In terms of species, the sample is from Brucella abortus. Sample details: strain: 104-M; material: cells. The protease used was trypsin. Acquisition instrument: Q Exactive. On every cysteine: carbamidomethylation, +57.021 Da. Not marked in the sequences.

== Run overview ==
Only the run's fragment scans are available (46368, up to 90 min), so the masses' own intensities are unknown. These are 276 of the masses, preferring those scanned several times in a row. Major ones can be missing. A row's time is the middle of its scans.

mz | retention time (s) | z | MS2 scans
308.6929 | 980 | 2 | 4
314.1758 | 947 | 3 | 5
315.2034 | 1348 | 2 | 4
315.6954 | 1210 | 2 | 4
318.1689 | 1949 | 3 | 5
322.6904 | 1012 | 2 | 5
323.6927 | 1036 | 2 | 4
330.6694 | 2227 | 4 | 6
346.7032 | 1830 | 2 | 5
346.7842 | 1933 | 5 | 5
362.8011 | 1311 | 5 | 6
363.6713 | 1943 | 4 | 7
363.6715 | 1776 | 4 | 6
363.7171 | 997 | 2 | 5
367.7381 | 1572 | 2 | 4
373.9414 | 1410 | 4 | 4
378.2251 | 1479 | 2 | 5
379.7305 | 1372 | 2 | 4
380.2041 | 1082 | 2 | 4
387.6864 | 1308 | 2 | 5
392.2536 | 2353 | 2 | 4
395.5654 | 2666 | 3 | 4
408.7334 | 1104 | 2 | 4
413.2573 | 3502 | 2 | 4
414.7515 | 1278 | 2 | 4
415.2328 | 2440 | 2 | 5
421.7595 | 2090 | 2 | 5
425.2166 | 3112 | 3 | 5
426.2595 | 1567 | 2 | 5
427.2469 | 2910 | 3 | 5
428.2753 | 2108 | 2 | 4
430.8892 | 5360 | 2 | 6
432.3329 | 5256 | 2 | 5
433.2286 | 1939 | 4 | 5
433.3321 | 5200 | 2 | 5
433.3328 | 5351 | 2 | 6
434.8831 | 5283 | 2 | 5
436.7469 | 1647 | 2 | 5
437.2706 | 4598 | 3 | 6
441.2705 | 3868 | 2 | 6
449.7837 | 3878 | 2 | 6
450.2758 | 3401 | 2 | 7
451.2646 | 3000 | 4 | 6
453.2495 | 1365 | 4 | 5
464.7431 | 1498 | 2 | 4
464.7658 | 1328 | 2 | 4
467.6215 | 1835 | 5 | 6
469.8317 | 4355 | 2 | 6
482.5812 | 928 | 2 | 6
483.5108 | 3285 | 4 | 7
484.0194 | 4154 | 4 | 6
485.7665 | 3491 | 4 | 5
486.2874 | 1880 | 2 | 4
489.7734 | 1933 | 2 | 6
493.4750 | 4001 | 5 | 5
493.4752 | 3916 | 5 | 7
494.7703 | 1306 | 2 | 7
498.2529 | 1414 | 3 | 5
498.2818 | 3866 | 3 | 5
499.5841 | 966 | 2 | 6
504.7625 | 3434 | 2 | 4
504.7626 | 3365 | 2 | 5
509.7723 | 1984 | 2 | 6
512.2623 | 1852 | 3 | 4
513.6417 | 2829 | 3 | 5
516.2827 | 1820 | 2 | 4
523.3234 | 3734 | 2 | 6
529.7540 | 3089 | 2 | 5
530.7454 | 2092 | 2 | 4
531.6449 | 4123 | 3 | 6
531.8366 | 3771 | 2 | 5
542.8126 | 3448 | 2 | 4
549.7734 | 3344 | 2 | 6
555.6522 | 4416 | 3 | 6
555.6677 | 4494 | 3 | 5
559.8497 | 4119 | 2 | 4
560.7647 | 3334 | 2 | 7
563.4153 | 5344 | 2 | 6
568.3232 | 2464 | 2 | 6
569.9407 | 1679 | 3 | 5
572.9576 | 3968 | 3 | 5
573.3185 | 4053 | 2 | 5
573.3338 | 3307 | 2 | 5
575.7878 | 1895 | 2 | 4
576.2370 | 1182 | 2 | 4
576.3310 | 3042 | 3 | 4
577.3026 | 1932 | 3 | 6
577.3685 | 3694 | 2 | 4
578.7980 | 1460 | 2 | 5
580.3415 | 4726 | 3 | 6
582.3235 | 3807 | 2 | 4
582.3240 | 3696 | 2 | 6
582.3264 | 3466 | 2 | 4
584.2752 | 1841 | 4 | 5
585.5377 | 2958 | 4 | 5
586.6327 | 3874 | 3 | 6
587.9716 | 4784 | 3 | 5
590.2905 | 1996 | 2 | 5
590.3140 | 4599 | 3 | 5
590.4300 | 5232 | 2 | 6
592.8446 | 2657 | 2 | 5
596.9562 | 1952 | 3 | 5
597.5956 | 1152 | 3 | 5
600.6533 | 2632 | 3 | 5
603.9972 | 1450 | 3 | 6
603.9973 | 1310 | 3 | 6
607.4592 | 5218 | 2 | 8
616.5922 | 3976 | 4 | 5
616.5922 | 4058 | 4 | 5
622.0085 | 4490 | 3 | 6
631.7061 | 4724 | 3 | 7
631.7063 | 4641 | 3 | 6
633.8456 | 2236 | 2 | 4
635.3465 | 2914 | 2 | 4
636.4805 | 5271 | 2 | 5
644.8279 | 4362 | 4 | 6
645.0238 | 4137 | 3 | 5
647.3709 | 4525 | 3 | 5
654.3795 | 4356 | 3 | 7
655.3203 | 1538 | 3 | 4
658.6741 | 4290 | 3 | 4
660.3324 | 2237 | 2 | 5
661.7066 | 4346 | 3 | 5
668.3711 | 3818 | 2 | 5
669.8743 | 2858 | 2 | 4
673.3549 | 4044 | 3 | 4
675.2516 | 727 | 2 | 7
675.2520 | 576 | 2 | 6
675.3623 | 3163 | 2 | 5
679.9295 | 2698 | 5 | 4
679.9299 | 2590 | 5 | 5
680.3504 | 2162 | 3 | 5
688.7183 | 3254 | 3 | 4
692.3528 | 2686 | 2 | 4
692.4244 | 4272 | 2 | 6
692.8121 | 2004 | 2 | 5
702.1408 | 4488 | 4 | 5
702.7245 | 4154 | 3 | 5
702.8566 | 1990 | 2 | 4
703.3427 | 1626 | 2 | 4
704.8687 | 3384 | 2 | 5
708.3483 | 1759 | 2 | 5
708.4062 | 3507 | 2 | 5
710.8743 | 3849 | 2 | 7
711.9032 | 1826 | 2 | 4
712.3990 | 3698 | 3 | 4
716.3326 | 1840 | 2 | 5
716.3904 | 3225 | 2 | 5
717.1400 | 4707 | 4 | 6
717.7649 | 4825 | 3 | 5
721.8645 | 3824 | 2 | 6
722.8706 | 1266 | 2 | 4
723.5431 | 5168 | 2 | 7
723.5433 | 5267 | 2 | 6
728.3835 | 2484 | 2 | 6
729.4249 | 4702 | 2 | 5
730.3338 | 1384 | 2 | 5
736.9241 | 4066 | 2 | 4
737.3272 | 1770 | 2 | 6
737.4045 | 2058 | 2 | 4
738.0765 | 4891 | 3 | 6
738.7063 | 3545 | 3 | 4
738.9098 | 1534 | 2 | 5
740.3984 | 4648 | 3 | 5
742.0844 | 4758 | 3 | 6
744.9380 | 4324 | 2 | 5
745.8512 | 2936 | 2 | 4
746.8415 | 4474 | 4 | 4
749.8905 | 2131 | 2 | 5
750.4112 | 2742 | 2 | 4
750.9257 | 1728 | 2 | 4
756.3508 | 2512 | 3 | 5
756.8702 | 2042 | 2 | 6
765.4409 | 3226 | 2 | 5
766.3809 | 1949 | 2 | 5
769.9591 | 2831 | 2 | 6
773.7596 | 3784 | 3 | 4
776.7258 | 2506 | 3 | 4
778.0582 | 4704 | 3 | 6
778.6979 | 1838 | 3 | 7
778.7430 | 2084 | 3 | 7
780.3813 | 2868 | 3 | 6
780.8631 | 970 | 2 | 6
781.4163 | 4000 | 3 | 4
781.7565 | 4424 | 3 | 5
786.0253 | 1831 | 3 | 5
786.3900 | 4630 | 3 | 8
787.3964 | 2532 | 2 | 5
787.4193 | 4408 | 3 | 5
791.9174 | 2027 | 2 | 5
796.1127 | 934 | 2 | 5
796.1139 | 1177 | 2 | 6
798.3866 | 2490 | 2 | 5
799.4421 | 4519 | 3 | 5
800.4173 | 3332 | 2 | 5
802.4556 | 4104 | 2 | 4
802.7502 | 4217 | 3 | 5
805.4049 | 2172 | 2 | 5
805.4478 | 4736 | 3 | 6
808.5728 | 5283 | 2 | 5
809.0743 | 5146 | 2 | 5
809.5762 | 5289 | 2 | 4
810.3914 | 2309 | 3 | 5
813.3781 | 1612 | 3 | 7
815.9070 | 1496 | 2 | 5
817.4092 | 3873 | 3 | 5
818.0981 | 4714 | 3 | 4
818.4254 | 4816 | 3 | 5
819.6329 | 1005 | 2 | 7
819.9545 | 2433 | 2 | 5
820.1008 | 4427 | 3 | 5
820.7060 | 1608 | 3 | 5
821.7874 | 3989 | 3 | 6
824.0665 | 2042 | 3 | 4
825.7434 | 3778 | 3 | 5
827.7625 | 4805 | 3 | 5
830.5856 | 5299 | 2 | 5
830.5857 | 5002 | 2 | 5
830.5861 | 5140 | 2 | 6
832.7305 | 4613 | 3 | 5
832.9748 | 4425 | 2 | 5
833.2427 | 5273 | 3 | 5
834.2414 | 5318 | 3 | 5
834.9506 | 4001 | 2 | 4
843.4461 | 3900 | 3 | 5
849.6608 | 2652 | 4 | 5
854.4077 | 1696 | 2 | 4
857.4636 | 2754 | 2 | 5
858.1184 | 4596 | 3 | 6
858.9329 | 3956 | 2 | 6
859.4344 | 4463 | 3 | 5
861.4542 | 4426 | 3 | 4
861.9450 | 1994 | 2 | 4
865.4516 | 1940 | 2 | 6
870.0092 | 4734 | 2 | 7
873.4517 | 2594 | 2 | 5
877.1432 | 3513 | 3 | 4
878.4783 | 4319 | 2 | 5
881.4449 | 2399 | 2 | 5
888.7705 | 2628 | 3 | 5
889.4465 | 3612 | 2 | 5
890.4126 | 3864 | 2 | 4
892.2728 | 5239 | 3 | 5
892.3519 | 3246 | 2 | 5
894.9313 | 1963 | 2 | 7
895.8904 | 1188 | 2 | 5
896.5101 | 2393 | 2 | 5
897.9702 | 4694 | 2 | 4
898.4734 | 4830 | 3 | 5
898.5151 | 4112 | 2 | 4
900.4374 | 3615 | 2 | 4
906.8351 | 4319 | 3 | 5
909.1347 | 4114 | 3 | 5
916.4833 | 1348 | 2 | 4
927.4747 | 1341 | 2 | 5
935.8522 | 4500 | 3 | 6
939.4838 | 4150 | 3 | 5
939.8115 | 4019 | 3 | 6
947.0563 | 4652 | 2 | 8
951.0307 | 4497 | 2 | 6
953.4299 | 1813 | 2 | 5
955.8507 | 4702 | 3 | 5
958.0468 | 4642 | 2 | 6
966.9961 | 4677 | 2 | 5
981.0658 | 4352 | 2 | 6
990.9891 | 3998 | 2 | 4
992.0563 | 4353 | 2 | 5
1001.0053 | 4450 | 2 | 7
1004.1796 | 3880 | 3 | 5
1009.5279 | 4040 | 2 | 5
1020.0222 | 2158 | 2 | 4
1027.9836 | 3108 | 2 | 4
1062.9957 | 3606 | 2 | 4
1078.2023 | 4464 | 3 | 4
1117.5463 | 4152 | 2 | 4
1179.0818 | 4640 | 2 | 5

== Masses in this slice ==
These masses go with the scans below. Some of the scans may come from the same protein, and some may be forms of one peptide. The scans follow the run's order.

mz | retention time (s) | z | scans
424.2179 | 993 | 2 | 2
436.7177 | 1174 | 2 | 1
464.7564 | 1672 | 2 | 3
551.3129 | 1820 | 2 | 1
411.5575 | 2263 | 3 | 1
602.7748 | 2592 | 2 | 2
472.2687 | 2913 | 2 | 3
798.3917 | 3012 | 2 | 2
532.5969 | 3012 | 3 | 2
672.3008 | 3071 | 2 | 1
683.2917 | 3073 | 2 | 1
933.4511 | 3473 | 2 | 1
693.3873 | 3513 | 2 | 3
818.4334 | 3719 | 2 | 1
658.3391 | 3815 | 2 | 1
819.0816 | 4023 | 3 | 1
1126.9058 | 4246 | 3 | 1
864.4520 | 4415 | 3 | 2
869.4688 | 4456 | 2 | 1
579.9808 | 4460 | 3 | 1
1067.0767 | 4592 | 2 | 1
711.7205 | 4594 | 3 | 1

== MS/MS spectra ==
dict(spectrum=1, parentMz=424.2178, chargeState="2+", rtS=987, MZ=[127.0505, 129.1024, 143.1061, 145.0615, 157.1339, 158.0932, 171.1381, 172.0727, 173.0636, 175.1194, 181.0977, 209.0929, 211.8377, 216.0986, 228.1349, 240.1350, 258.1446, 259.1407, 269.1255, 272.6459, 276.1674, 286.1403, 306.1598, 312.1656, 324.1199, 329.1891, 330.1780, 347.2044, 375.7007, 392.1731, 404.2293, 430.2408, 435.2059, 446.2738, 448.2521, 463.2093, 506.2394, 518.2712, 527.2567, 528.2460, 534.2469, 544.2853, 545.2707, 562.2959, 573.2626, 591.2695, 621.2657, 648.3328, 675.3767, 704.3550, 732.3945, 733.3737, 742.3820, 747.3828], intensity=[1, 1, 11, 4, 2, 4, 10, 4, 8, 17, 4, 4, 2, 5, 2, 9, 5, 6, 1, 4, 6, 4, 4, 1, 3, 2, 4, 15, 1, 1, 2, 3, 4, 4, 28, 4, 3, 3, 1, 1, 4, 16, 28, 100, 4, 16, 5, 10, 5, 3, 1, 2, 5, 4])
Call: DGINTATR [very high]
From: 2,3,4,5-tetrahydropyridine-2,6-dicarboxylate N-succinyltransferase (dapD, Q576T5)
Peak annotations: 145.0615 [a2], 158.0932 [y1-NH3], 175.1194 [y1], 216.0986 [internal NT], 228.1349 [internal IN], 258.1446 [a3], 259.1407 [y2-NH3], 272.6459 [y5-H2O++], 276.1674 [y2], 286.1403 [b3], 330.1780 [y3-NH3], 347.2044 [y3], 430.2408 [y4-H2O], 448.2521 [y4], 544.2853 [y5-H2O], 545.2707 [y5-NH3], 562.2959 [y5], 675.3767 [y6], 732.3945 [y7]

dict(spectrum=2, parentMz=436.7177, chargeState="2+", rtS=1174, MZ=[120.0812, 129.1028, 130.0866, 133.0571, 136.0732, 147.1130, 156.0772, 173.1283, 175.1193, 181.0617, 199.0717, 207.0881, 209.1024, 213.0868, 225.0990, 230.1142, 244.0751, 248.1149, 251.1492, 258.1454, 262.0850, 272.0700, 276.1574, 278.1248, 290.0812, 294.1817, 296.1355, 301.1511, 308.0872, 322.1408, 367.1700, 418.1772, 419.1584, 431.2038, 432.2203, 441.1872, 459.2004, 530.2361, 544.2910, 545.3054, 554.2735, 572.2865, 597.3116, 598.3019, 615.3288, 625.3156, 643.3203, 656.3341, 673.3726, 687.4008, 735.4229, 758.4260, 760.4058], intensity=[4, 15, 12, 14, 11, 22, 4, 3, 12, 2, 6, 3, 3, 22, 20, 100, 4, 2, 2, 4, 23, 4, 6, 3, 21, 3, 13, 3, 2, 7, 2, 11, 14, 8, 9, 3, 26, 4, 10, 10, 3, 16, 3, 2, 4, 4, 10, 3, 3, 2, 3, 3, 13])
Call: HSAYIAPN [very high]
From: 2,3,4,5-tetrahydropyridine-2,6-dicarboxylate N-succinyltransferase (dapD, Q576T5)
Peak annotations: 207.0881 [b2-H2O], 213.0868 [y2-NH3], 225.0990 [b2], 230.1142 [y2], 278.1248 [b3-H2O], 296.1355 [b3], 301.1511 [y3], 322.1408 [internal SAY], 431.2038 [a4], 441.1872 [b4-H2O], 459.2004 [b4], 544.2910 [a5], 554.2735 [b5-H2O], 572.2865 [b5], 615.3288 [a6], 625.3156 [b6-H2O], 643.3203 [b6]

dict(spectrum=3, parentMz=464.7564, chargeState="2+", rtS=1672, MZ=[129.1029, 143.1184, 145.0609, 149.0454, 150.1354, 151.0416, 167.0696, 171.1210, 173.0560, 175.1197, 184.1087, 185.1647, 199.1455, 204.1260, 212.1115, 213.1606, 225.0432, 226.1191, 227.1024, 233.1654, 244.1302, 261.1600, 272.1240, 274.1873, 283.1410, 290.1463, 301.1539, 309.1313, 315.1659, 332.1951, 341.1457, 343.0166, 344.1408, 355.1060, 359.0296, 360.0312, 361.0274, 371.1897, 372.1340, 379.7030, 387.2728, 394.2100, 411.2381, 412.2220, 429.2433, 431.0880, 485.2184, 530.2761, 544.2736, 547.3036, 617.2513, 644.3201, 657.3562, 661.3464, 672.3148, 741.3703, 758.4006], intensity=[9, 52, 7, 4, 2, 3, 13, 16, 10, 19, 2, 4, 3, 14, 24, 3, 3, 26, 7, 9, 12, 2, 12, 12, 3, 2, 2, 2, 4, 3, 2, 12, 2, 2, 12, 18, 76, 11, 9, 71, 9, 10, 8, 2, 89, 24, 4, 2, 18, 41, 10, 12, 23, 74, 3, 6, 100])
Call: AVPNCIVR [very high]
From: 2,3,4,5-tetrahydropyridine-2,6-dicarboxylate N-succinyltransferase (dapD, Q576T5)
Peak annotations: 143.1184 [a2], 175.1197 [y1], 185.1647 [internal IV-CO], 213.1606 [internal IV], 274.1873 [y2], 371.1897 [y6-NH3++], 372.1340 [internal PNC], 379.7030 [y6++], 387.2728 [y3], 485.2184 [internal PNCI], 530.2761 [y4-NH3], 547.3036 [y4], 644.3201 [y5-NH3], 661.3464 [y5], 741.3703 [y6-NH3], 758.4006 [y6]

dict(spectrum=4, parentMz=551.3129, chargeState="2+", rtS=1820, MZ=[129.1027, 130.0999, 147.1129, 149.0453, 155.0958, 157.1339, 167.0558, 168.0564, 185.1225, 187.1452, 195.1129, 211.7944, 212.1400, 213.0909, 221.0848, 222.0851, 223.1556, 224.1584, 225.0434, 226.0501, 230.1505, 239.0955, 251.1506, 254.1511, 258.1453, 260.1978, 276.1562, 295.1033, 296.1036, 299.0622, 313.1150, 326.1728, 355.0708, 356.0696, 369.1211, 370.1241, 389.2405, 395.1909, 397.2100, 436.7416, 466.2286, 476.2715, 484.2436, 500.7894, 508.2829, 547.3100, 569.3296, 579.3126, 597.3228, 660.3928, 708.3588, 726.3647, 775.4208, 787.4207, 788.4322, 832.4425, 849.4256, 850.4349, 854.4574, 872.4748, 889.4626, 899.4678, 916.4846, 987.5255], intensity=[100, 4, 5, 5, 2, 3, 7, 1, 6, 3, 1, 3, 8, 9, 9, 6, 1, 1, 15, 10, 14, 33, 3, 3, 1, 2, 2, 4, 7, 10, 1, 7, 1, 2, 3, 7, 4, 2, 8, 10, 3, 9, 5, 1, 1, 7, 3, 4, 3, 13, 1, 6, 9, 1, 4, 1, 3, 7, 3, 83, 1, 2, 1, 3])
Call: TKPDLASLEK [very high]
From: 2,3,4,5-tetrahydropyridine-2,6-dicarboxylate N-succinyltransferase (dapD, Q576T5)
Peak annotations: 129.1027 [y1-H2O], 147.1129 [y1], 212.1400 [b2-H2O], 230.1505 [b2], 258.1453 [y2-H2O], 276.1562 [y2], 326.1728 [internal PDL], 389.2405 [y3], 397.2100 [internal PDLA], 436.7416 [y8++], 476.2715 [y4], 484.2436 [internal PDLAS], 500.7894 [y9++], 547.3100 [y5], 597.3228 [internal PDLASL], 660.3928 [y6], 775.4208 [y7], 854.4574 [y8-H2O], 872.4748 [y8]

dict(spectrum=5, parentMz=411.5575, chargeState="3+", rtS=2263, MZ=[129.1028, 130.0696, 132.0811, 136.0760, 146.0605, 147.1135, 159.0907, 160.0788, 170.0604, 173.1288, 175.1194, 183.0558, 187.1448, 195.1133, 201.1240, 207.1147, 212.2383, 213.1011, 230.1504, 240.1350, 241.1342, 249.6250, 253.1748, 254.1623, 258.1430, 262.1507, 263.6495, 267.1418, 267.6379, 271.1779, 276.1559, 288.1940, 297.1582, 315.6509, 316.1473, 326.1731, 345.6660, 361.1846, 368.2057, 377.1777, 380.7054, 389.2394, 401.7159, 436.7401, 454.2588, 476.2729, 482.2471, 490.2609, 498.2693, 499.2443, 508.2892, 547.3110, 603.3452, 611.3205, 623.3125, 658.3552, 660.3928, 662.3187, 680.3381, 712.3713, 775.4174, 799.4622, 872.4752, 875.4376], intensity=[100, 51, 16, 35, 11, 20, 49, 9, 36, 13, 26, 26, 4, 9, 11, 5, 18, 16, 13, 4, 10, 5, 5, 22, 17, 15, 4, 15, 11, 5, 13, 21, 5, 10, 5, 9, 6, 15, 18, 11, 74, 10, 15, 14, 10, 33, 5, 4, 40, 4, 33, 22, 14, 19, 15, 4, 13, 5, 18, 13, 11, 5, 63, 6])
Compared with scan 4, this peptide measures about 131.04 Da heavier. Recurring here: that scan's y2, y3, y4, y5, y6, y7, y8 and y8++.
Call: MTKPDLASLEK [very high]
From: 2,3,4,5-tetrahydropyridine-2,6-dicarboxylate N-succinyltransferase (dapD, Q576T5)
Peak annotations: 129.1028 [y1-H2O], 130.0696 [y2-NH3++], 147.1135 [y1], 258.1430 [y2-H2O], 276.1559 [y2], 326.1731 [internal PDL], 389.2394 [y3], 436.7401 [y8++], 476.2729 [y4], 547.3110 [y5], 660.3928 [y6], 775.4174 [y7], 872.4752 [y8]

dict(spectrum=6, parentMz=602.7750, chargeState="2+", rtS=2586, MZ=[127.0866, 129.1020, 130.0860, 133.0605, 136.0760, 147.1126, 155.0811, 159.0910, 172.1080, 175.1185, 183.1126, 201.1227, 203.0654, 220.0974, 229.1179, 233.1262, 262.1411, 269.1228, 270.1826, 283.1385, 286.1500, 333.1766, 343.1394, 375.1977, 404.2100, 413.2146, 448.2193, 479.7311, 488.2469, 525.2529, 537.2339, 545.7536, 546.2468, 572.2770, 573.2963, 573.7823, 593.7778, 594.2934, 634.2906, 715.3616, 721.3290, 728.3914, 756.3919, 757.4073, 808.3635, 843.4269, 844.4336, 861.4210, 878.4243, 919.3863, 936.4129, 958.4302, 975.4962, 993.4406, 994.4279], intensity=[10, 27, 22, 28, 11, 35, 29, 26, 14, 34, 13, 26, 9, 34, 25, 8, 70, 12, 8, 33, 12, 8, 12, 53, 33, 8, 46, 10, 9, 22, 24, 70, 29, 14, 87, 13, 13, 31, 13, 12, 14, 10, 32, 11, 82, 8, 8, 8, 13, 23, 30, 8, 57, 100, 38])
Call: GGPGQSSWWDK [very high]
From: 2,3,4,5-tetrahydropyridine-2,6-dicarboxylate N-succinyltransferase (dapD, Q576T5)
Peak annotations: 127.0866 [internal GP-CO], 129.1020 [y1-H2O], 130.0860 [y1-NH3], 147.1126 [y1], 155.0811 [internal GP], 159.0910 [imm W], 262.1411 [y2], 269.1228 [b4], 283.1385 [internal PGQ], 448.2193 [y3], 537.2339 [y9-NH3++], 545.7536 [y9++], 593.7778 [precursor-H2O++], 634.2906 [y4], 721.3290 [y5], 808.3635 [y6], 919.3863 [y7-NH3], 936.4129 [y7], 993.4406 [y8]

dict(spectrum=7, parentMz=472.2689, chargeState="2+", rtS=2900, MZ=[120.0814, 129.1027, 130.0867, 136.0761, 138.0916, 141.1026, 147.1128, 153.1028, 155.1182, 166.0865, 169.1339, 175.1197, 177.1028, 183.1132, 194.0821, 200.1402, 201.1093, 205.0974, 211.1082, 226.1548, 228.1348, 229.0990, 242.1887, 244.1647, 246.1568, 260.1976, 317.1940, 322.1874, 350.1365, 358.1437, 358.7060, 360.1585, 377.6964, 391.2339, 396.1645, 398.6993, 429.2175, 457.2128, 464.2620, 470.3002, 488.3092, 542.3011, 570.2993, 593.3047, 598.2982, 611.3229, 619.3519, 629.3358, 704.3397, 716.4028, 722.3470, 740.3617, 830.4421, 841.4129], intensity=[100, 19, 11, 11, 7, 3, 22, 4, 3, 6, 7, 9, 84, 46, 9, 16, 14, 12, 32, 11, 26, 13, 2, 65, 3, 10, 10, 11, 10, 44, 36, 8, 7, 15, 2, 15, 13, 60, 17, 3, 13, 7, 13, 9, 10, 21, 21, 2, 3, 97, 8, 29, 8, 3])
Call: LNPMEVIK [very high]
From: 2,3,4,5-tetrahydropyridine-2,6-dicarboxylate N-succinyltransferase (dapD, Q576T5)
Peak annotations: 129.1027 [y1-H2O], 130.0867 [y1-NH3], 147.1128 [y1], 200.1402 [a2], 211.1082 [b2-NH3], 228.1348 [b2], 242.1887 [y2-H2O], 260.1976 [y2], 358.1437 [internal PME], 358.7060 [y6++], 360.1585 [internal MEV], 457.2128 [internal PMEV], 470.3002 [y4-H2O], 488.3092 [y4], 570.2993 [internal PMEVI], 619.3519 [y5], 716.4028 [y6], 830.4421 [y7]

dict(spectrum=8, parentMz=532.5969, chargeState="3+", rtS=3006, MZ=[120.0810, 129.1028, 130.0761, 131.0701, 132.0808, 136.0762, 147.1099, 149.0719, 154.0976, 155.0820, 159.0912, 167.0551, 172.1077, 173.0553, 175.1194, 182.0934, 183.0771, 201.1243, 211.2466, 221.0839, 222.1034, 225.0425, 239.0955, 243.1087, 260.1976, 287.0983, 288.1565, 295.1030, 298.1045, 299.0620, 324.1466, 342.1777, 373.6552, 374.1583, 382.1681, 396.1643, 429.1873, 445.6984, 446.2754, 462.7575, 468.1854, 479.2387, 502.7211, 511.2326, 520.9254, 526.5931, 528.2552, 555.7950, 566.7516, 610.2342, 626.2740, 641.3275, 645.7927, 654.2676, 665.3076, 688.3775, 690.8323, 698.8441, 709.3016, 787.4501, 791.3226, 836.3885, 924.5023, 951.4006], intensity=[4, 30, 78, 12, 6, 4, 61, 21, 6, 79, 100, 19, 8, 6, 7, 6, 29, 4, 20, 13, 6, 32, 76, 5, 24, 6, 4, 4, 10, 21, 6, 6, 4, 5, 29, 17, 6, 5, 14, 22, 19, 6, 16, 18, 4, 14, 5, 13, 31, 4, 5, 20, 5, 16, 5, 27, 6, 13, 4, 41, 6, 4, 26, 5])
Call: QADGNWHVNQWLK [very high]
From: 2,3,4,5-tetrahydropyridine-2,6-dicarboxylate N-succinyltransferase (dapD, Q576T5)
Peak annotations: 129.1028 [y1-H2O], 147.1099 [y1], 159.0912 [imm W], 172.1077 [a2], 173.0553 [internal DG], 182.0934 [b2-H2O], 183.0771 [b2-NH3], 243.1087 [internal NQ], 260.1976 [y2], 287.0983 [internal DGN], 298.1045 [b3-NH3], 324.1466 [internal WH], 342.1777 [internal VNQ], 396.1643 [b7-H2O++], 429.1873 [internal NQW], 445.6984 [b8-H2O++], 446.2754 [y3], 462.7575 [y7++], 468.1854 [b5-H2O], 479.2387 [internal HVNQ], 502.7211 [b9-H2O++], 526.5931 [precursor-H2O+++], 528.2552 [internal VNQW], 555.7950 [y8++], 566.7516 [b10-H2O++], 641.3275 [y10++], 654.2676 [b6-H2O], 688.3775 [y5], 698.8441 [y11++], 787.4501 [y6], 791.3226 [b7-H2O], 924.5023 [y7]

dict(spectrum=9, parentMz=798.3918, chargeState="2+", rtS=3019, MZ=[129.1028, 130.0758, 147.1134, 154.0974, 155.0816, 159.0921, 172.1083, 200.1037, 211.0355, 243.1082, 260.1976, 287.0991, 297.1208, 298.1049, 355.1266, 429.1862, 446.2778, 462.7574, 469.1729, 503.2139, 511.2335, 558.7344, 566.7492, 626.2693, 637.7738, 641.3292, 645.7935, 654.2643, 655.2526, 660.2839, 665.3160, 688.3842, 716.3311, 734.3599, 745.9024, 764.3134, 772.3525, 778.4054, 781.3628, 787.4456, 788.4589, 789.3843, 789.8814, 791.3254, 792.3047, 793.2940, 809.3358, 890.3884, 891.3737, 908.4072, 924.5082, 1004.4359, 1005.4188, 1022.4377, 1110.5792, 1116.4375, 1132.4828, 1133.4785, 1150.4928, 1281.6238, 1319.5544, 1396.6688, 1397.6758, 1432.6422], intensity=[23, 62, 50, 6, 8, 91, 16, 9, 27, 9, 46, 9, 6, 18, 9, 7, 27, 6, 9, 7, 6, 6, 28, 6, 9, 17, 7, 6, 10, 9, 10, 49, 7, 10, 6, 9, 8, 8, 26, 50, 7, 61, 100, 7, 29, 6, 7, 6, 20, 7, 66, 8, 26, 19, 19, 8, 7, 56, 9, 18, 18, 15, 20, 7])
Same neutral mass as scan 8, at another charge and at about the same time. The peaks in common include scan 8's y1, y2, y3, y5, y6, y7, y7++ and y10++.
Call: QADGNWHVNQWLK [very high]
From: 2,3,4,5-tetrahydropyridine-2,6-dicarboxylate N-succinyltransferase (dapD, Q576T5)
Peak annotations: 129.1028 [y1-H2O], 147.1134 [y1], 159.0921 [imm W], 172.1083 [a2], 200.1037 [b2], 243.1082 [internal NQ], 260.1976 [y2], 287.0991 [internal DGN], 297.1208 [b3-H2O], 298.1049 [b3-NH3], 355.1266 [b4-NH3], 429.1862 [internal NQW], 446.2778 [y3], 462.7574 [y7++], 469.1729 [b5-NH3], 503.2139 [b9-NH3++], 566.7492 [b10-H2O++], 641.3292 [y10++], 654.2643 [b6-H2O], 655.2526 [b6-NH3], 660.2839 [b11-NH3++], 688.3842 [y5], 716.3311 [b12-H2O++], 734.3599 [y12++], 787.4456 [y6], 789.3843 [precursor-H2O++], 789.8814 [precursor-NH3++], 791.3254 [b7-H2O], 792.3047 [b7-NH3], 809.3358 [b7], 890.3884 [b8-H2O], 891.3737 [b8-NH3], 908.4072 [b8], 924.5082 [y7], 1004.4359 [b9-H2O], 1005.4188 [b9-NH3], 1022.4377 [b9], 1110.5792 [y8], 1132.4828 [b10-H2O], 1133.4785 [b10-NH3], 1150.4928 [b10], 1319.5544 [b11-NH3], 1396.6688 [y11], 1397.6758 [y11 M+1], 1432.6422 [b12-NH3]

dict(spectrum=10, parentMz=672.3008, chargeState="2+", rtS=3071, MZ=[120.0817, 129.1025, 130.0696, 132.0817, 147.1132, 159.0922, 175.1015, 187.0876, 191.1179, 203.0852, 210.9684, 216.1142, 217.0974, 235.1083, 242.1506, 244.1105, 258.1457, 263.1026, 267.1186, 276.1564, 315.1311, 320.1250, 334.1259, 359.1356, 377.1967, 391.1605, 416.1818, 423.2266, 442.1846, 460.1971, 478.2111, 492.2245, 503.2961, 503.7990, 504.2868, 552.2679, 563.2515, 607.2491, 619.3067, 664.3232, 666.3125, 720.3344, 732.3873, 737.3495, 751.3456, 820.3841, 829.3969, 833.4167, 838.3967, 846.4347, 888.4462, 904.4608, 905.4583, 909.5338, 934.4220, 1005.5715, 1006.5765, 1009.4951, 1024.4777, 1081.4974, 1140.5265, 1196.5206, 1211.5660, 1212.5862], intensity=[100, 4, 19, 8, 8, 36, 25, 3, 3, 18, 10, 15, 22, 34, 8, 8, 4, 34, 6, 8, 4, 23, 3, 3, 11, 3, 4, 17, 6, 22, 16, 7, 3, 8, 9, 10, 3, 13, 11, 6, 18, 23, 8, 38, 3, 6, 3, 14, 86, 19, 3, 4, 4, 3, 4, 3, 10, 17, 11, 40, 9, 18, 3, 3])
Call: FDGWTANEFEK [very high]
From: 2,3,4,5-tetrahydropyridine-2,6-dicarboxylate N-succinyltransferase (dapD, Q576T5)
Peak annotations: 120.0817 [imm F], 129.1025 [y1-H2O], 147.1132 [y1], 159.0922 [imm W], 216.1142 [internal GW-CO], 235.1083 [a2], 244.1105 [internal GW], 258.1457 [y2-H2O], 263.1026 [b2], 276.1564 [y2], 315.1311 [internal ANE], 320.1250 [b3], 359.1356 [internal DGW], 391.1605 [internal NEF], 416.1818 [internal TANE], 423.2266 [y3], 552.2679 [y4], 607.2491 [b5], 666.3125 [y5], 737.3495 [y6], 820.3841 [y7-H2O], 838.3967 [y7], 1024.4777 [y8], 1081.4974 [y9], 1196.5206 [y10]

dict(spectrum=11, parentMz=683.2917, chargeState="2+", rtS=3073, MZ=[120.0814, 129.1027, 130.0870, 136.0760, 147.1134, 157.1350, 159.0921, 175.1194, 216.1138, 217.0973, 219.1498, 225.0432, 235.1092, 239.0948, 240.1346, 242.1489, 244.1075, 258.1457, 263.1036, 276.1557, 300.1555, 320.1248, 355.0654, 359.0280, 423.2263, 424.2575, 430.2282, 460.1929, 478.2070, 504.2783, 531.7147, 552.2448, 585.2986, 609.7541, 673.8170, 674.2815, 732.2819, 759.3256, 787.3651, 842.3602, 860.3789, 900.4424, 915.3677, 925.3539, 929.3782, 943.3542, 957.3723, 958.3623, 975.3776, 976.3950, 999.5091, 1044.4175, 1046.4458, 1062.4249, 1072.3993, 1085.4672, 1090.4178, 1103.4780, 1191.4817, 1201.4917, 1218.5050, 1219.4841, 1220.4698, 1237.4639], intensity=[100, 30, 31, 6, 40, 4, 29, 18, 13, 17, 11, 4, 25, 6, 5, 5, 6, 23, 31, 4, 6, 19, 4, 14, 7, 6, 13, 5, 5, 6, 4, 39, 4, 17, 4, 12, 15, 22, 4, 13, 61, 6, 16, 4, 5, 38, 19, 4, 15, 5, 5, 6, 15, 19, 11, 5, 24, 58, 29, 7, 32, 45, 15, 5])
Relative to scan 10, the neutral mass is about 21.98 Da heavier. Recurring here: that scan's b2, b3, y1, y2 and y3. Shifted by that mass: scan 10's y6 to 759.3256, y7 to 860.3789, y8 to 1046.4458, y9 to 1103.4780, y10 to 1218.5050.
Call: FDGWTANEFEK and a sodium ion in place of a proton (+21.982 Da), position not fixed by the fragments [high]
From: 2,3,4,5-tetrahydropyridine-2,6-dicarboxylate N-succinyltransferase (dapD, Q576T5)
Peak annotations: 120.0814 [imm F], 129.1027 [y1-H2O], 130.0870 [y1-NH3], 147.1134 [y1], 159.0921 [imm W], 216.1138 [internal GW-CO], 235.1092 [a2], 244.1075 [internal GW], 258.1457 [y2-H2O], 263.1036 [b2], 276.1557 [y2], 320.1248 [b3], 423.2263 [y3], 552.2448 [y9++], 609.7541 [y10++], 674.2815 [precursor-H2O++], 759.3256 [y6], 842.3602 [y7-H2O], 860.3789 [y7], 915.3677 [a8], 925.3539 [b8-H2O], 943.3542 [b8], 1046.4458 [y8], 1062.4249 [a9], 1072.3993 [b9-H2O], 1085.4672 [y9-H2O], 1090.4178 [b9], 1103.4780 [y9], 1201.4917 [y10-NH3], 1218.5050 [y10], 1219.4841 [b10]

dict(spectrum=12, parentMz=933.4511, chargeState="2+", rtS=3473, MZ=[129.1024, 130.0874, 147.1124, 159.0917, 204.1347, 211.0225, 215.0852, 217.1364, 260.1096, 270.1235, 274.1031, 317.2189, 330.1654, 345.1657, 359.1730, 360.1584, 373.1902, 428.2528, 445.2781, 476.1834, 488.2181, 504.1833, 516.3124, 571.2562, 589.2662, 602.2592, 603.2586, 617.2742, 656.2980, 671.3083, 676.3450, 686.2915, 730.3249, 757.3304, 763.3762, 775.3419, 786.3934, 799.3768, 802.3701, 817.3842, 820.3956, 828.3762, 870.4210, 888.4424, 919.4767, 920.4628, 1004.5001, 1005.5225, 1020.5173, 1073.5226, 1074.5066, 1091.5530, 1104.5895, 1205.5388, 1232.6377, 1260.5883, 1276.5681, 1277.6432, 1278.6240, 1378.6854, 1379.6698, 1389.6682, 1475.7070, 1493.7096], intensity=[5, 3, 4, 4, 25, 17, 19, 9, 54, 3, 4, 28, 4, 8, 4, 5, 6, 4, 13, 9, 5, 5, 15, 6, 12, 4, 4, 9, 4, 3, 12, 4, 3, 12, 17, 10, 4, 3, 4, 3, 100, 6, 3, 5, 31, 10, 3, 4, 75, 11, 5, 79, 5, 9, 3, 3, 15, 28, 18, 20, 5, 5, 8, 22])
Call: GAMIDTWATVGSCAQIGK [very high]
From: 2,3,4,5-tetrahydropyridine-2,6-dicarboxylate N-succinyltransferase (dapD, Q576T5)
Peak annotations: 129.1024 [y1-H2O], 130.0874 [y1-NH3], 147.1124 [y1], 159.0917 [imm W], 204.1347 [y2], 260.1096 [b3], 317.2189 [y3], 330.1654 [internal IDT], 359.1730 [internal TWA], 360.1584 [internal MID], 373.1902 [b4], 428.2528 [y4-NH3], 445.2781 [y4], 488.2181 [b5], 516.3124 [y5], 571.2562 [b6-H2O], 589.2662 [b6], 676.3450 [y6], 757.3304 [b7-H2O], 763.3762 [y7], 775.3419 [b7], 820.3956 [y8], 828.3762 [b8-H2O], 919.4767 [y9], 1020.5173 [y10], 1091.5530 [y11], 1260.5883 [y12-NH3], 1277.6432 [y12], 1378.6854 [y13], 1475.7070 [y14-H2O], 1493.7096 [y14]

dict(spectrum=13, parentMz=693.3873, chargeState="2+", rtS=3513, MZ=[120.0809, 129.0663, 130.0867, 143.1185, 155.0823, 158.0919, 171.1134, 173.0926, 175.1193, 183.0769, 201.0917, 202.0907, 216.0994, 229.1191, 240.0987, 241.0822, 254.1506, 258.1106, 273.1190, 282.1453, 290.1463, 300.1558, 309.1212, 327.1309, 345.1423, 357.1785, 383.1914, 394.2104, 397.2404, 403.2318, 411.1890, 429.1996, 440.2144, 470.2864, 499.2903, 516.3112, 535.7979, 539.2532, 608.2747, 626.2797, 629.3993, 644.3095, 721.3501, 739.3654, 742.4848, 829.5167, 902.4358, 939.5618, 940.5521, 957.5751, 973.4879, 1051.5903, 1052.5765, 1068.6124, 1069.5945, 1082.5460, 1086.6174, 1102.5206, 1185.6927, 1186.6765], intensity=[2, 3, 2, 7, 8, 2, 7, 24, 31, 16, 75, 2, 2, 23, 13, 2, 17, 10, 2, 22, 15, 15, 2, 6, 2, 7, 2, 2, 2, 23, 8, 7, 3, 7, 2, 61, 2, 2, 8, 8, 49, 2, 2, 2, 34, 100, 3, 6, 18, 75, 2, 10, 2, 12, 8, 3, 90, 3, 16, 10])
Call: EAVEQSLILLDR [very high]
From: 2,3,4,5-tetrahydropyridine-2,6-dicarboxylate N-succinyltransferase (dapD, Q576T5)
Peak annotations: 143.1185 [internal AV-CO], 158.0919 [y1-NH3], 171.1134 [internal AV], 173.0926 [a2], 175.1193 [y1], 183.0769 [b2-H2O], 216.0994 [internal QS], 229.1191 [internal VE], 240.0987 [internal EQ-H2O], 258.1106 [internal EQ], 273.1190 [y2-NH3], 282.1453 [b3-H2O], 290.1463 [y2], 300.1558 [b3], 327.1309 [internal EQS-H2O], 345.1423 [internal EQS], 357.1785 [internal VEQ], 403.2318 [y3], 411.1890 [b4-H2O], 429.1996 [b4], 470.2864 [y8-H2O++], 499.2903 [y4-NH3], 516.3112 [y4], 626.2797 [b6-H2O], 629.3993 [y5], 739.3654 [b7-H2O], 742.4848 [y6], 829.5167 [y7], 939.5618 [y8-H2O], 940.5521 [y8-NH3], 957.5751 [y8], 1068.6124 [y9-H2O], 1069.5945 [y9-NH3], 1086.6174 [y9], 1185.6927 [y10]

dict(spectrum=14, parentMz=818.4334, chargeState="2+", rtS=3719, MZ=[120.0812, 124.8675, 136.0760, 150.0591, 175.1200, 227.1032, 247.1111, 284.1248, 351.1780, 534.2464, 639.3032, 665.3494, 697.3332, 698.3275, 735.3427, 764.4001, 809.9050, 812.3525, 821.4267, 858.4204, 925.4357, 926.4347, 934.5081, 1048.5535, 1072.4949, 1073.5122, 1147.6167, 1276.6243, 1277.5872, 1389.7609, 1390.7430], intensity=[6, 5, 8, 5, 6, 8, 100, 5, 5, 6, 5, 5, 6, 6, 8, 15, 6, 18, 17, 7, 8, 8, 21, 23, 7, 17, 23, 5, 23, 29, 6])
Call: NVHLSGGVGIGGVLEPM [very high]
From: 2,3,4,5-tetrahydropyridine-2,6-dicarboxylate N-succinyltransferase (dapD, Q576T5)
Peak annotations: 150.0591 [y1], 227.1032 [internal EP], 247.1111 [y2], 351.1780 [b3], 665.3494 [b7], 764.4001 [b8], 809.9050 [precursor-NH3++], 821.4267 [b9], 934.5081 [b10], 1048.5535 [b12], 1147.6167 [b13], 1389.7609 [b15]

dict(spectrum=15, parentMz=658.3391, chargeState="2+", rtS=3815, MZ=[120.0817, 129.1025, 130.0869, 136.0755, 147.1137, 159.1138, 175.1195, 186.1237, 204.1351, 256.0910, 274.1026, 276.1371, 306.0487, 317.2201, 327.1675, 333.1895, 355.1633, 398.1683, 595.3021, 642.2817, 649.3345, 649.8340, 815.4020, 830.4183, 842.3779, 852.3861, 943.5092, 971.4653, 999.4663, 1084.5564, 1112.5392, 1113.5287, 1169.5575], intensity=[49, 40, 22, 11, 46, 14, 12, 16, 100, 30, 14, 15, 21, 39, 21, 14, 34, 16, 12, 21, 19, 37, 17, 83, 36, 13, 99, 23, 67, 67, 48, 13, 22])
Call: unassigned

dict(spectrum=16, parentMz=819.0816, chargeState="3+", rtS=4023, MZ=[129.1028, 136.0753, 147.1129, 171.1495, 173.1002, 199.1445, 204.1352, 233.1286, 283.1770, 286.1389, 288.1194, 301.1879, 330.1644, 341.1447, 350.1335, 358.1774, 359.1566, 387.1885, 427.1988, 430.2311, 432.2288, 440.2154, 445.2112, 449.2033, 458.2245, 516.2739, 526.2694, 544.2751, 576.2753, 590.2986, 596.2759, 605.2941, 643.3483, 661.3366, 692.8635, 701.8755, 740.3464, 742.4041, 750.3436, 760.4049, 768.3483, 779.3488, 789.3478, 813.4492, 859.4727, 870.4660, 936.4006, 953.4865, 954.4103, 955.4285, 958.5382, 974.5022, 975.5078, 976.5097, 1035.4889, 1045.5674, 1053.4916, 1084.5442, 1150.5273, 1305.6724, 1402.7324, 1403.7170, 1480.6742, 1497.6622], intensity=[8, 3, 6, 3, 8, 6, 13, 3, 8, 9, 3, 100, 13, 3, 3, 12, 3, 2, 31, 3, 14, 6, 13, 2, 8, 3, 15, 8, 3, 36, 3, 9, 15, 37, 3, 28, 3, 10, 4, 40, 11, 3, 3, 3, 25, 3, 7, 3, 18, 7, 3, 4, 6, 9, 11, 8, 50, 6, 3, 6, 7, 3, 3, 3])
Call: ATGEVFYGEVPPYSVVVAGTMPGK [very high]
From: 2,3,4,5-tetrahydropyridine-2,6-dicarboxylate N-succinyltransferase (dapD, Q576T5)
Peak annotations: 129.1028 [y1-H2O], 136.0753 [imm Y], 147.1129 [y1], 171.1495 [internal VV-CO], 199.1445 [internal VV], 204.1352 [y2], 283.1770 [y3-H2O], 286.1389 [internal GEV], 288.1194 [internal TGE], 301.1879 [y3], 341.1447 [b4-H2O], 350.1335 [internal YGE], 358.1774 [internal PPY], 359.1566 [b4], 387.1885 [internal TGEV], 430.2311 [a5], 432.2288 [y4], 440.2154 [b5-H2O], 445.2112 [internal PPYS], 449.2033 [internal YGEV], 458.2245 [b5], 544.2751 [internal PPYSV], 590.2986 [y6], 605.2941 [b6], 643.3483 [internal PPYSVV], 661.3366 [y7], 692.8635 [y14-H2O++], 701.8755 [y14++], 742.4041 [y8-H2O], 750.3436 [b7-H2O], 760.4049 [y8], 768.3483 [b7], 859.4727 [y9], 936.4006 [b9-H2O], 954.4103 [b9], 958.5382 [y10], 1035.4889 [b10-H2O], 1045.5674 [y11], 1053.4916 [b10], 1150.5273 [b11], 1305.6724 [y13], 1402.7324 [y14]

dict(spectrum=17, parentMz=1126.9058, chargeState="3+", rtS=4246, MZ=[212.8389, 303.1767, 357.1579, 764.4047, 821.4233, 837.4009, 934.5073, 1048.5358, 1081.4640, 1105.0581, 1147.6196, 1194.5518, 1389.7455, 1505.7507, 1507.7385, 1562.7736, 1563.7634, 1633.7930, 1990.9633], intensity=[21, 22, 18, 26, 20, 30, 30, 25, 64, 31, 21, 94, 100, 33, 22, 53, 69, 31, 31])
Against scan 14, this peptide measures about 1742.84 Da heavier. Recurring here: that scan's b8, b9, b10, b13 and b15.
Call: NVHLSGGVGIGGVLEPMQAGPTIIEDNCFIGAR [high]
From: 2,3,4,5-tetrahydropyridine-2,6-dicarboxylate N-succinyltransferase (dapD, Q576T5)
Peak annotations: 303.1767 [y3], 357.1579 [internal PMQ], 764.4047 [b8], 821.4233 [b9], 837.4009 [y7], 934.5073 [b10], 1081.4640 [y9], 1147.6196 [b13], 1194.5518 [y10], 1389.7455 [b15], 1633.7930 [y15]

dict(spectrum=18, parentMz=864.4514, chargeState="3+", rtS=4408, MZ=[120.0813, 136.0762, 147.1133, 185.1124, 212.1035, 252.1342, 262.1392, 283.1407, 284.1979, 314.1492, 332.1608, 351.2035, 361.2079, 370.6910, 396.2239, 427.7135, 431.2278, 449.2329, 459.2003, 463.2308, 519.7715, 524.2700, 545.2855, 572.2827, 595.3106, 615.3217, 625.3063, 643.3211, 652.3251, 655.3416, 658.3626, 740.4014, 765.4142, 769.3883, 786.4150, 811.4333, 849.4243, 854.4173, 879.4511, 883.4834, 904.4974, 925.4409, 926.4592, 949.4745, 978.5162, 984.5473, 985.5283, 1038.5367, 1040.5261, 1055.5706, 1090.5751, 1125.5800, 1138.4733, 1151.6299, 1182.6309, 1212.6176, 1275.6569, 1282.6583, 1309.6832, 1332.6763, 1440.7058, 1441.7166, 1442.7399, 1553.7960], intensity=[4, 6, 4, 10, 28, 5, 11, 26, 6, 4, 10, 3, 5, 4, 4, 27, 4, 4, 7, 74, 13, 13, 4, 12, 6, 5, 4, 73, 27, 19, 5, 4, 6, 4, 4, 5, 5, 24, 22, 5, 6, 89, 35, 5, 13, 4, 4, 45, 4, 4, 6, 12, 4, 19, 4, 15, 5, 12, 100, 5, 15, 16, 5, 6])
Against scan 2, the neutral mass is about 1718.91 Da heavier. Shared peaks include that scan's b4, b5 and b6.
Call: HSAYIAPNAILMPSFVNLGAYVDK [very high]
From: 2,3,4,5-tetrahydropyridine-2,6-dicarboxylate N-succinyltransferase (dapD, Q576T5)
Peak annotations: 120.0813 [imm F], 136.0762 [imm Y], 147.1133 [y1], 212.1035 [internal PN], 262.1392 [y2], 283.1407 [internal APN], 314.1492 [internal PSF-H2O], 332.1608 [internal PSF], 361.2079 [y3], 370.6910 [b7++], 396.2239 [internal IAPN], 427.7135 [b8++], 431.2278 [y8-H2O++], 459.2003 [b4], 463.2308 [b9++], 519.7715 [b10++], 524.2700 [y4], 572.2827 [b5], 595.3106 [y5], 615.3217 [a6], 625.3063 [b6-H2O], 643.3211 [b6], 652.3251 [y6], 655.3416 [y12++], 765.4142 [y7], 854.4173 [b8], 879.4511 [y8], 925.4409 [b9], 978.5162 [y9], 1038.5367 [b10], 1125.5800 [y10], 1151.6299 [b11], 1212.6176 [y11], 1282.6583 [b12], 1309.6832 [y12], 1440.7058 [y13], 1441.7166 [y13 M+1], 1553.7960 [y14]

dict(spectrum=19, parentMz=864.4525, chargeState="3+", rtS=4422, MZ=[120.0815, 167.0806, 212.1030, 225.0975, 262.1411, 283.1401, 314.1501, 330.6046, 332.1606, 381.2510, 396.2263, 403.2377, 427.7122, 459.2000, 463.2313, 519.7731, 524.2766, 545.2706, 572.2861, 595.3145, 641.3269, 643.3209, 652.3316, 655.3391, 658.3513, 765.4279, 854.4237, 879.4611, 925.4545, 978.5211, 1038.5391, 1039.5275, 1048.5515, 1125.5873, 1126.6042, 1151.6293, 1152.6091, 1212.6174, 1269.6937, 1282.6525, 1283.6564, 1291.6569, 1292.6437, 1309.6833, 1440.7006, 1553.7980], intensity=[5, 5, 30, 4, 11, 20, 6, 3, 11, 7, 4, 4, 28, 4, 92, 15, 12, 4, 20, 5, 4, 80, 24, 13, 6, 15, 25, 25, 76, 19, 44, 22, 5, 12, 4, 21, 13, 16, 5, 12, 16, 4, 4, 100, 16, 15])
Same precursor as scan 18 and at about the same time. Shared peaks include scan 18's y8, y9, y10, y11, y12, y12++, y13 and y14.
Call: HSAYIAPNAILMPSFVNLGAYVDK [very high]
From: 2,3,4,5-tetrahydropyridine-2,6-dicarboxylate N-succinyltransferase (dapD, Q576T5)
Peak annotations: 120.0815 [imm F], 212.1030 [internal PN], 225.0975 [b2], 262.1411 [y2], 283.1401 [internal APN], 314.1501 [internal PSF-H2O], 332.1606 [internal PSF], 396.2263 [internal IAPN], 427.7122 [b8++], 459.2000 [b4], 463.2313 [b9++], 519.7731 [b10++], 524.2766 [y4], 545.2706 [internal PSFVN], 572.2861 [b5], 595.3145 [y5], 643.3209 [b6], 652.3316 [y6], 655.3391 [y12++], 765.4279 [y7], 854.4237 [b8], 879.4611 [y8], 925.4545 [b9], 978.5211 [y9], 1038.5391 [b10], 1125.5873 [y10], 1151.6293 [b11], 1212.6174 [y11], 1282.6525 [b12], 1283.6564 [b12 M+1], 1291.6569 [y12-H2O], 1292.6437 [y12-NH3], 1309.6833 [y12], 1440.7006 [y13], 1553.7980 [y14]

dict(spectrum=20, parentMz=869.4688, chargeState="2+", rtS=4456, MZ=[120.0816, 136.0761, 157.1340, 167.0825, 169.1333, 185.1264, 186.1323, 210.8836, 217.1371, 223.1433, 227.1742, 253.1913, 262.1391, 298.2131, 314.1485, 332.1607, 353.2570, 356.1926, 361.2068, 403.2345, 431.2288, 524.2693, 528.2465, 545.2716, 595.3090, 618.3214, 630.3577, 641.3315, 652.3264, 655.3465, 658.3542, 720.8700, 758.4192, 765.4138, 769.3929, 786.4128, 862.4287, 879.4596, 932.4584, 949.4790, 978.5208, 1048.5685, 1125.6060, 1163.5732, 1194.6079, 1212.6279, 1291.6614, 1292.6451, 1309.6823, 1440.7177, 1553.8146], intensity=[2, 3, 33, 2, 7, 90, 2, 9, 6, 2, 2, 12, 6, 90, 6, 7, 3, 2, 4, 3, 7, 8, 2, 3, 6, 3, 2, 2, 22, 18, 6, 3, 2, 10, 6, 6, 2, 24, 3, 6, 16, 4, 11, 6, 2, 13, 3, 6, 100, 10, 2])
Relative to scan 18, this peptide measures about 853.41 Da lighter. Recurring here: that scan's y7, y8, y9, y11, y12, y12++, y13 and y14. Shifted by that mass: that scan's b10 to 185.1264 (b2 here), b11 to 298.2131 (b3 here).
Call: AILMPSFVNLGAYVDK [very high]
From: 2,3,4,5-tetrahydropyridine-2,6-dicarboxylate N-succinyltransferase (dapD, Q576T5)
Peak annotations: 120.0816 [imm F], 136.0761 [imm Y], 157.1340 [a2], 185.1264 [b2], 227.1742 [internal IL], 262.1391 [y2], 298.2131 [b3], 314.1485 [internal PSF-H2O], 332.1607 [internal PSF], 356.1926 [internal NLGA], 361.2068 [y3], 431.2288 [y8-H2O++], 524.2693 [y4], 545.2716 [internal PSFVN], 595.3090 [y5], 652.3264 [y6], 655.3465 [y12++], 658.3542 [internal PSFVNL], 720.8700 [y13++], 765.4138 [y7], 862.4287 [y8-NH3], 879.4596 [y8], 978.5208 [y9], 1125.6060 [y10], 1194.6079 [y11-H2O], 1212.6279 [y11], 1291.6614 [y12-H2O], 1292.6451 [y12-NH3], 1309.6823 [y12], 1440.7177 [y13], 1553.8146 [y14]

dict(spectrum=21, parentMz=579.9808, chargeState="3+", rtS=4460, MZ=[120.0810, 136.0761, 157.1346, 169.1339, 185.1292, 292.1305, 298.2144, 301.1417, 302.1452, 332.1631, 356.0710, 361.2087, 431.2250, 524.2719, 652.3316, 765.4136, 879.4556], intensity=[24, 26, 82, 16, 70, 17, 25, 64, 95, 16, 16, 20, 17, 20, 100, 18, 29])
Same neutral mass as scan 20, at another charge and at about the same time. The peaks in common include scan 20's b2, b3, y3, y4, y6, y7 and y8.
Call: AILMPSFVNLGAYVDK [high]
From: 2,3,4,5-tetrahydropyridine-2,6-dicarboxylate N-succinyltransferase (dapD, Q576T5)
Peak annotations: 120.0810 [imm F], 136.0761 [imm Y], 157.1346 [a2], 185.1292 [b2], 292.1305 [internal GAY], 298.2144 [b3], 332.1631 [internal PSF], 361.2087 [y3], 431.2250 [y8-H2O++], 524.2719 [y4], 652.3316 [y6], 765.4136 [y7], 879.4556 [y8]

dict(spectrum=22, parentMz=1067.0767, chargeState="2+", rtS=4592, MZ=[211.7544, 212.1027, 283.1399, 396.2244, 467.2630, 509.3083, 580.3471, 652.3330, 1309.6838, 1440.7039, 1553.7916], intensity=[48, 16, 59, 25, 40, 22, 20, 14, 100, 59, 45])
Relative to scan 20, this peptide measures about 395.22 Da heavier. The peaks in common include scan 20's y6 and y12. Moved by the same mass: scan 20's b2 to 580.3471 (b6 here).
Call: IAPNAILMPSFVNLGAYVDK [high]
From: 2,3,4,5-tetrahydropyridine-2,6-dicarboxylate N-succinyltransferase (dapD, Q576T5)
Peak annotations: 212.1027 [internal PN], 283.1399 [internal APN], 396.2244 [b4], 467.2630 [b5], 509.3083 [internal PNAIL], 580.3471 [b6], 652.3330 [y6], 1309.6838 [y12]

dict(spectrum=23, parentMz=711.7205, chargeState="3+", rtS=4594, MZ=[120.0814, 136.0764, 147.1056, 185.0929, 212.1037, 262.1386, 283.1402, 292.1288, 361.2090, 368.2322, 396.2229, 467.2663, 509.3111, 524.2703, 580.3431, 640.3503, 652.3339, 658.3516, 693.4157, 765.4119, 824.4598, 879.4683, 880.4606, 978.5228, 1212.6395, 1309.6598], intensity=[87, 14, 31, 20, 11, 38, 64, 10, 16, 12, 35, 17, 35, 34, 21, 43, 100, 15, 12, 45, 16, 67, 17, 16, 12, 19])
The same neutral mass as scan 22, in a different charge state and at about the same time. Shared peaks include that scan's b4, b5, b6, y6 and y12.
Call: IAPNAILMPSFVNLGAYVDK [very high]
From: 2,3,4,5-tetrahydropyridine-2,6-dicarboxylate N-succinyltransferase (dapD, Q576T5)
Peak annotations: 120.0814 [imm F], 136.0764 [imm Y], 185.0929 [internal PS], 212.1037 [internal PN], 262.1386 [y2], 283.1402 [internal APN], 292.1288 [internal GAY], 361.2090 [y3], 396.2229 [b4], 467.2663 [b5], 524.2703 [y4], 580.3431 [b6], 640.3503 [internal PNAILM], 652.3339 [y6], 658.3516 [internal PSFVNL], 693.4157 [b7], 765.4119 [y7], 824.4598 [b8], 879.4683 [y8], 978.5228 [y9], 1212.6395 [y11], 1309.6598 [y12]

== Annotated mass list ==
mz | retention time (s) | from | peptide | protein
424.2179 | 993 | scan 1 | DGINTATR | dapD
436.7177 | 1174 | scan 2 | HSAYIAPN | dapD
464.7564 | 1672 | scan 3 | AVPNCIVR | dapD
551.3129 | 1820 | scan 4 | TKPDLASLEK | dapD
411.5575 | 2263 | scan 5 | MTKPDLASLEK | dapD
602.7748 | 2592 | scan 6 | GGPGQSSWWDK | dapD
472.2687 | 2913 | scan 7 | LNPMEVIK | dapD
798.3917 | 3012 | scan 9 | QADGNWHVNQWLK | dapD
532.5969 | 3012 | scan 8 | QADGNWHVNQWLK | dapD
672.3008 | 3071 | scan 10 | FDGWTANEFEK | dapD
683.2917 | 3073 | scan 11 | FDGWTANEFEK with a sodium ion in place of a proton (+21.982 Da) (unlocalised) | dapD
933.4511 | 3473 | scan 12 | GAMIDTWATVGSCAQIGK | dapD
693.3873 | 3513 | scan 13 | EAVEQSLILLDR | dapD
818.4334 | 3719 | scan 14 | NVHLSGGVGIGGVLEPM | dapD
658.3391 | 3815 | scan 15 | not assigned | -
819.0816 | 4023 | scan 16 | ATGEVFYGEVPPYSVVVAGTMPGK | dapD
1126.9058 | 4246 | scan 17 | NVHLSGGVGIGGVLEPMQAGPTIIEDNCFIGAR | dapD
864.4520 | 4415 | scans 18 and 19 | HSAYIAPNAILMPSFVNLGAYVDK | dapD
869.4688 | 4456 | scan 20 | AILMPSFVNLGAYVDK | dapD
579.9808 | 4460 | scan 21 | AILMPSFVNLGAYVDK | dapD
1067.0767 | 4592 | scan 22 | IAPNAILMPSFVNLGAYVDK | dapD
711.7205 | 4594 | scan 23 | IAPNAILMPSFVNLGAYVDK | dapD

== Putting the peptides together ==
- Scans 1, 2, 3, 4, 5, 6, 7, 8, 9, 10, 11, 12, 13, 14, 16, 17, 18, 19, 20, 21, 22 and 23: 17 peptides of 2,3,4,5-tetrahydropyridine-2,6-dicarboxylate N-succinyltransferase (dapD, Q576T5). These scans cover residues 1-11, 21-28, 33-44, 53-65, 74-92, 97-107, 112-194 and 225-248 of its 284 residues.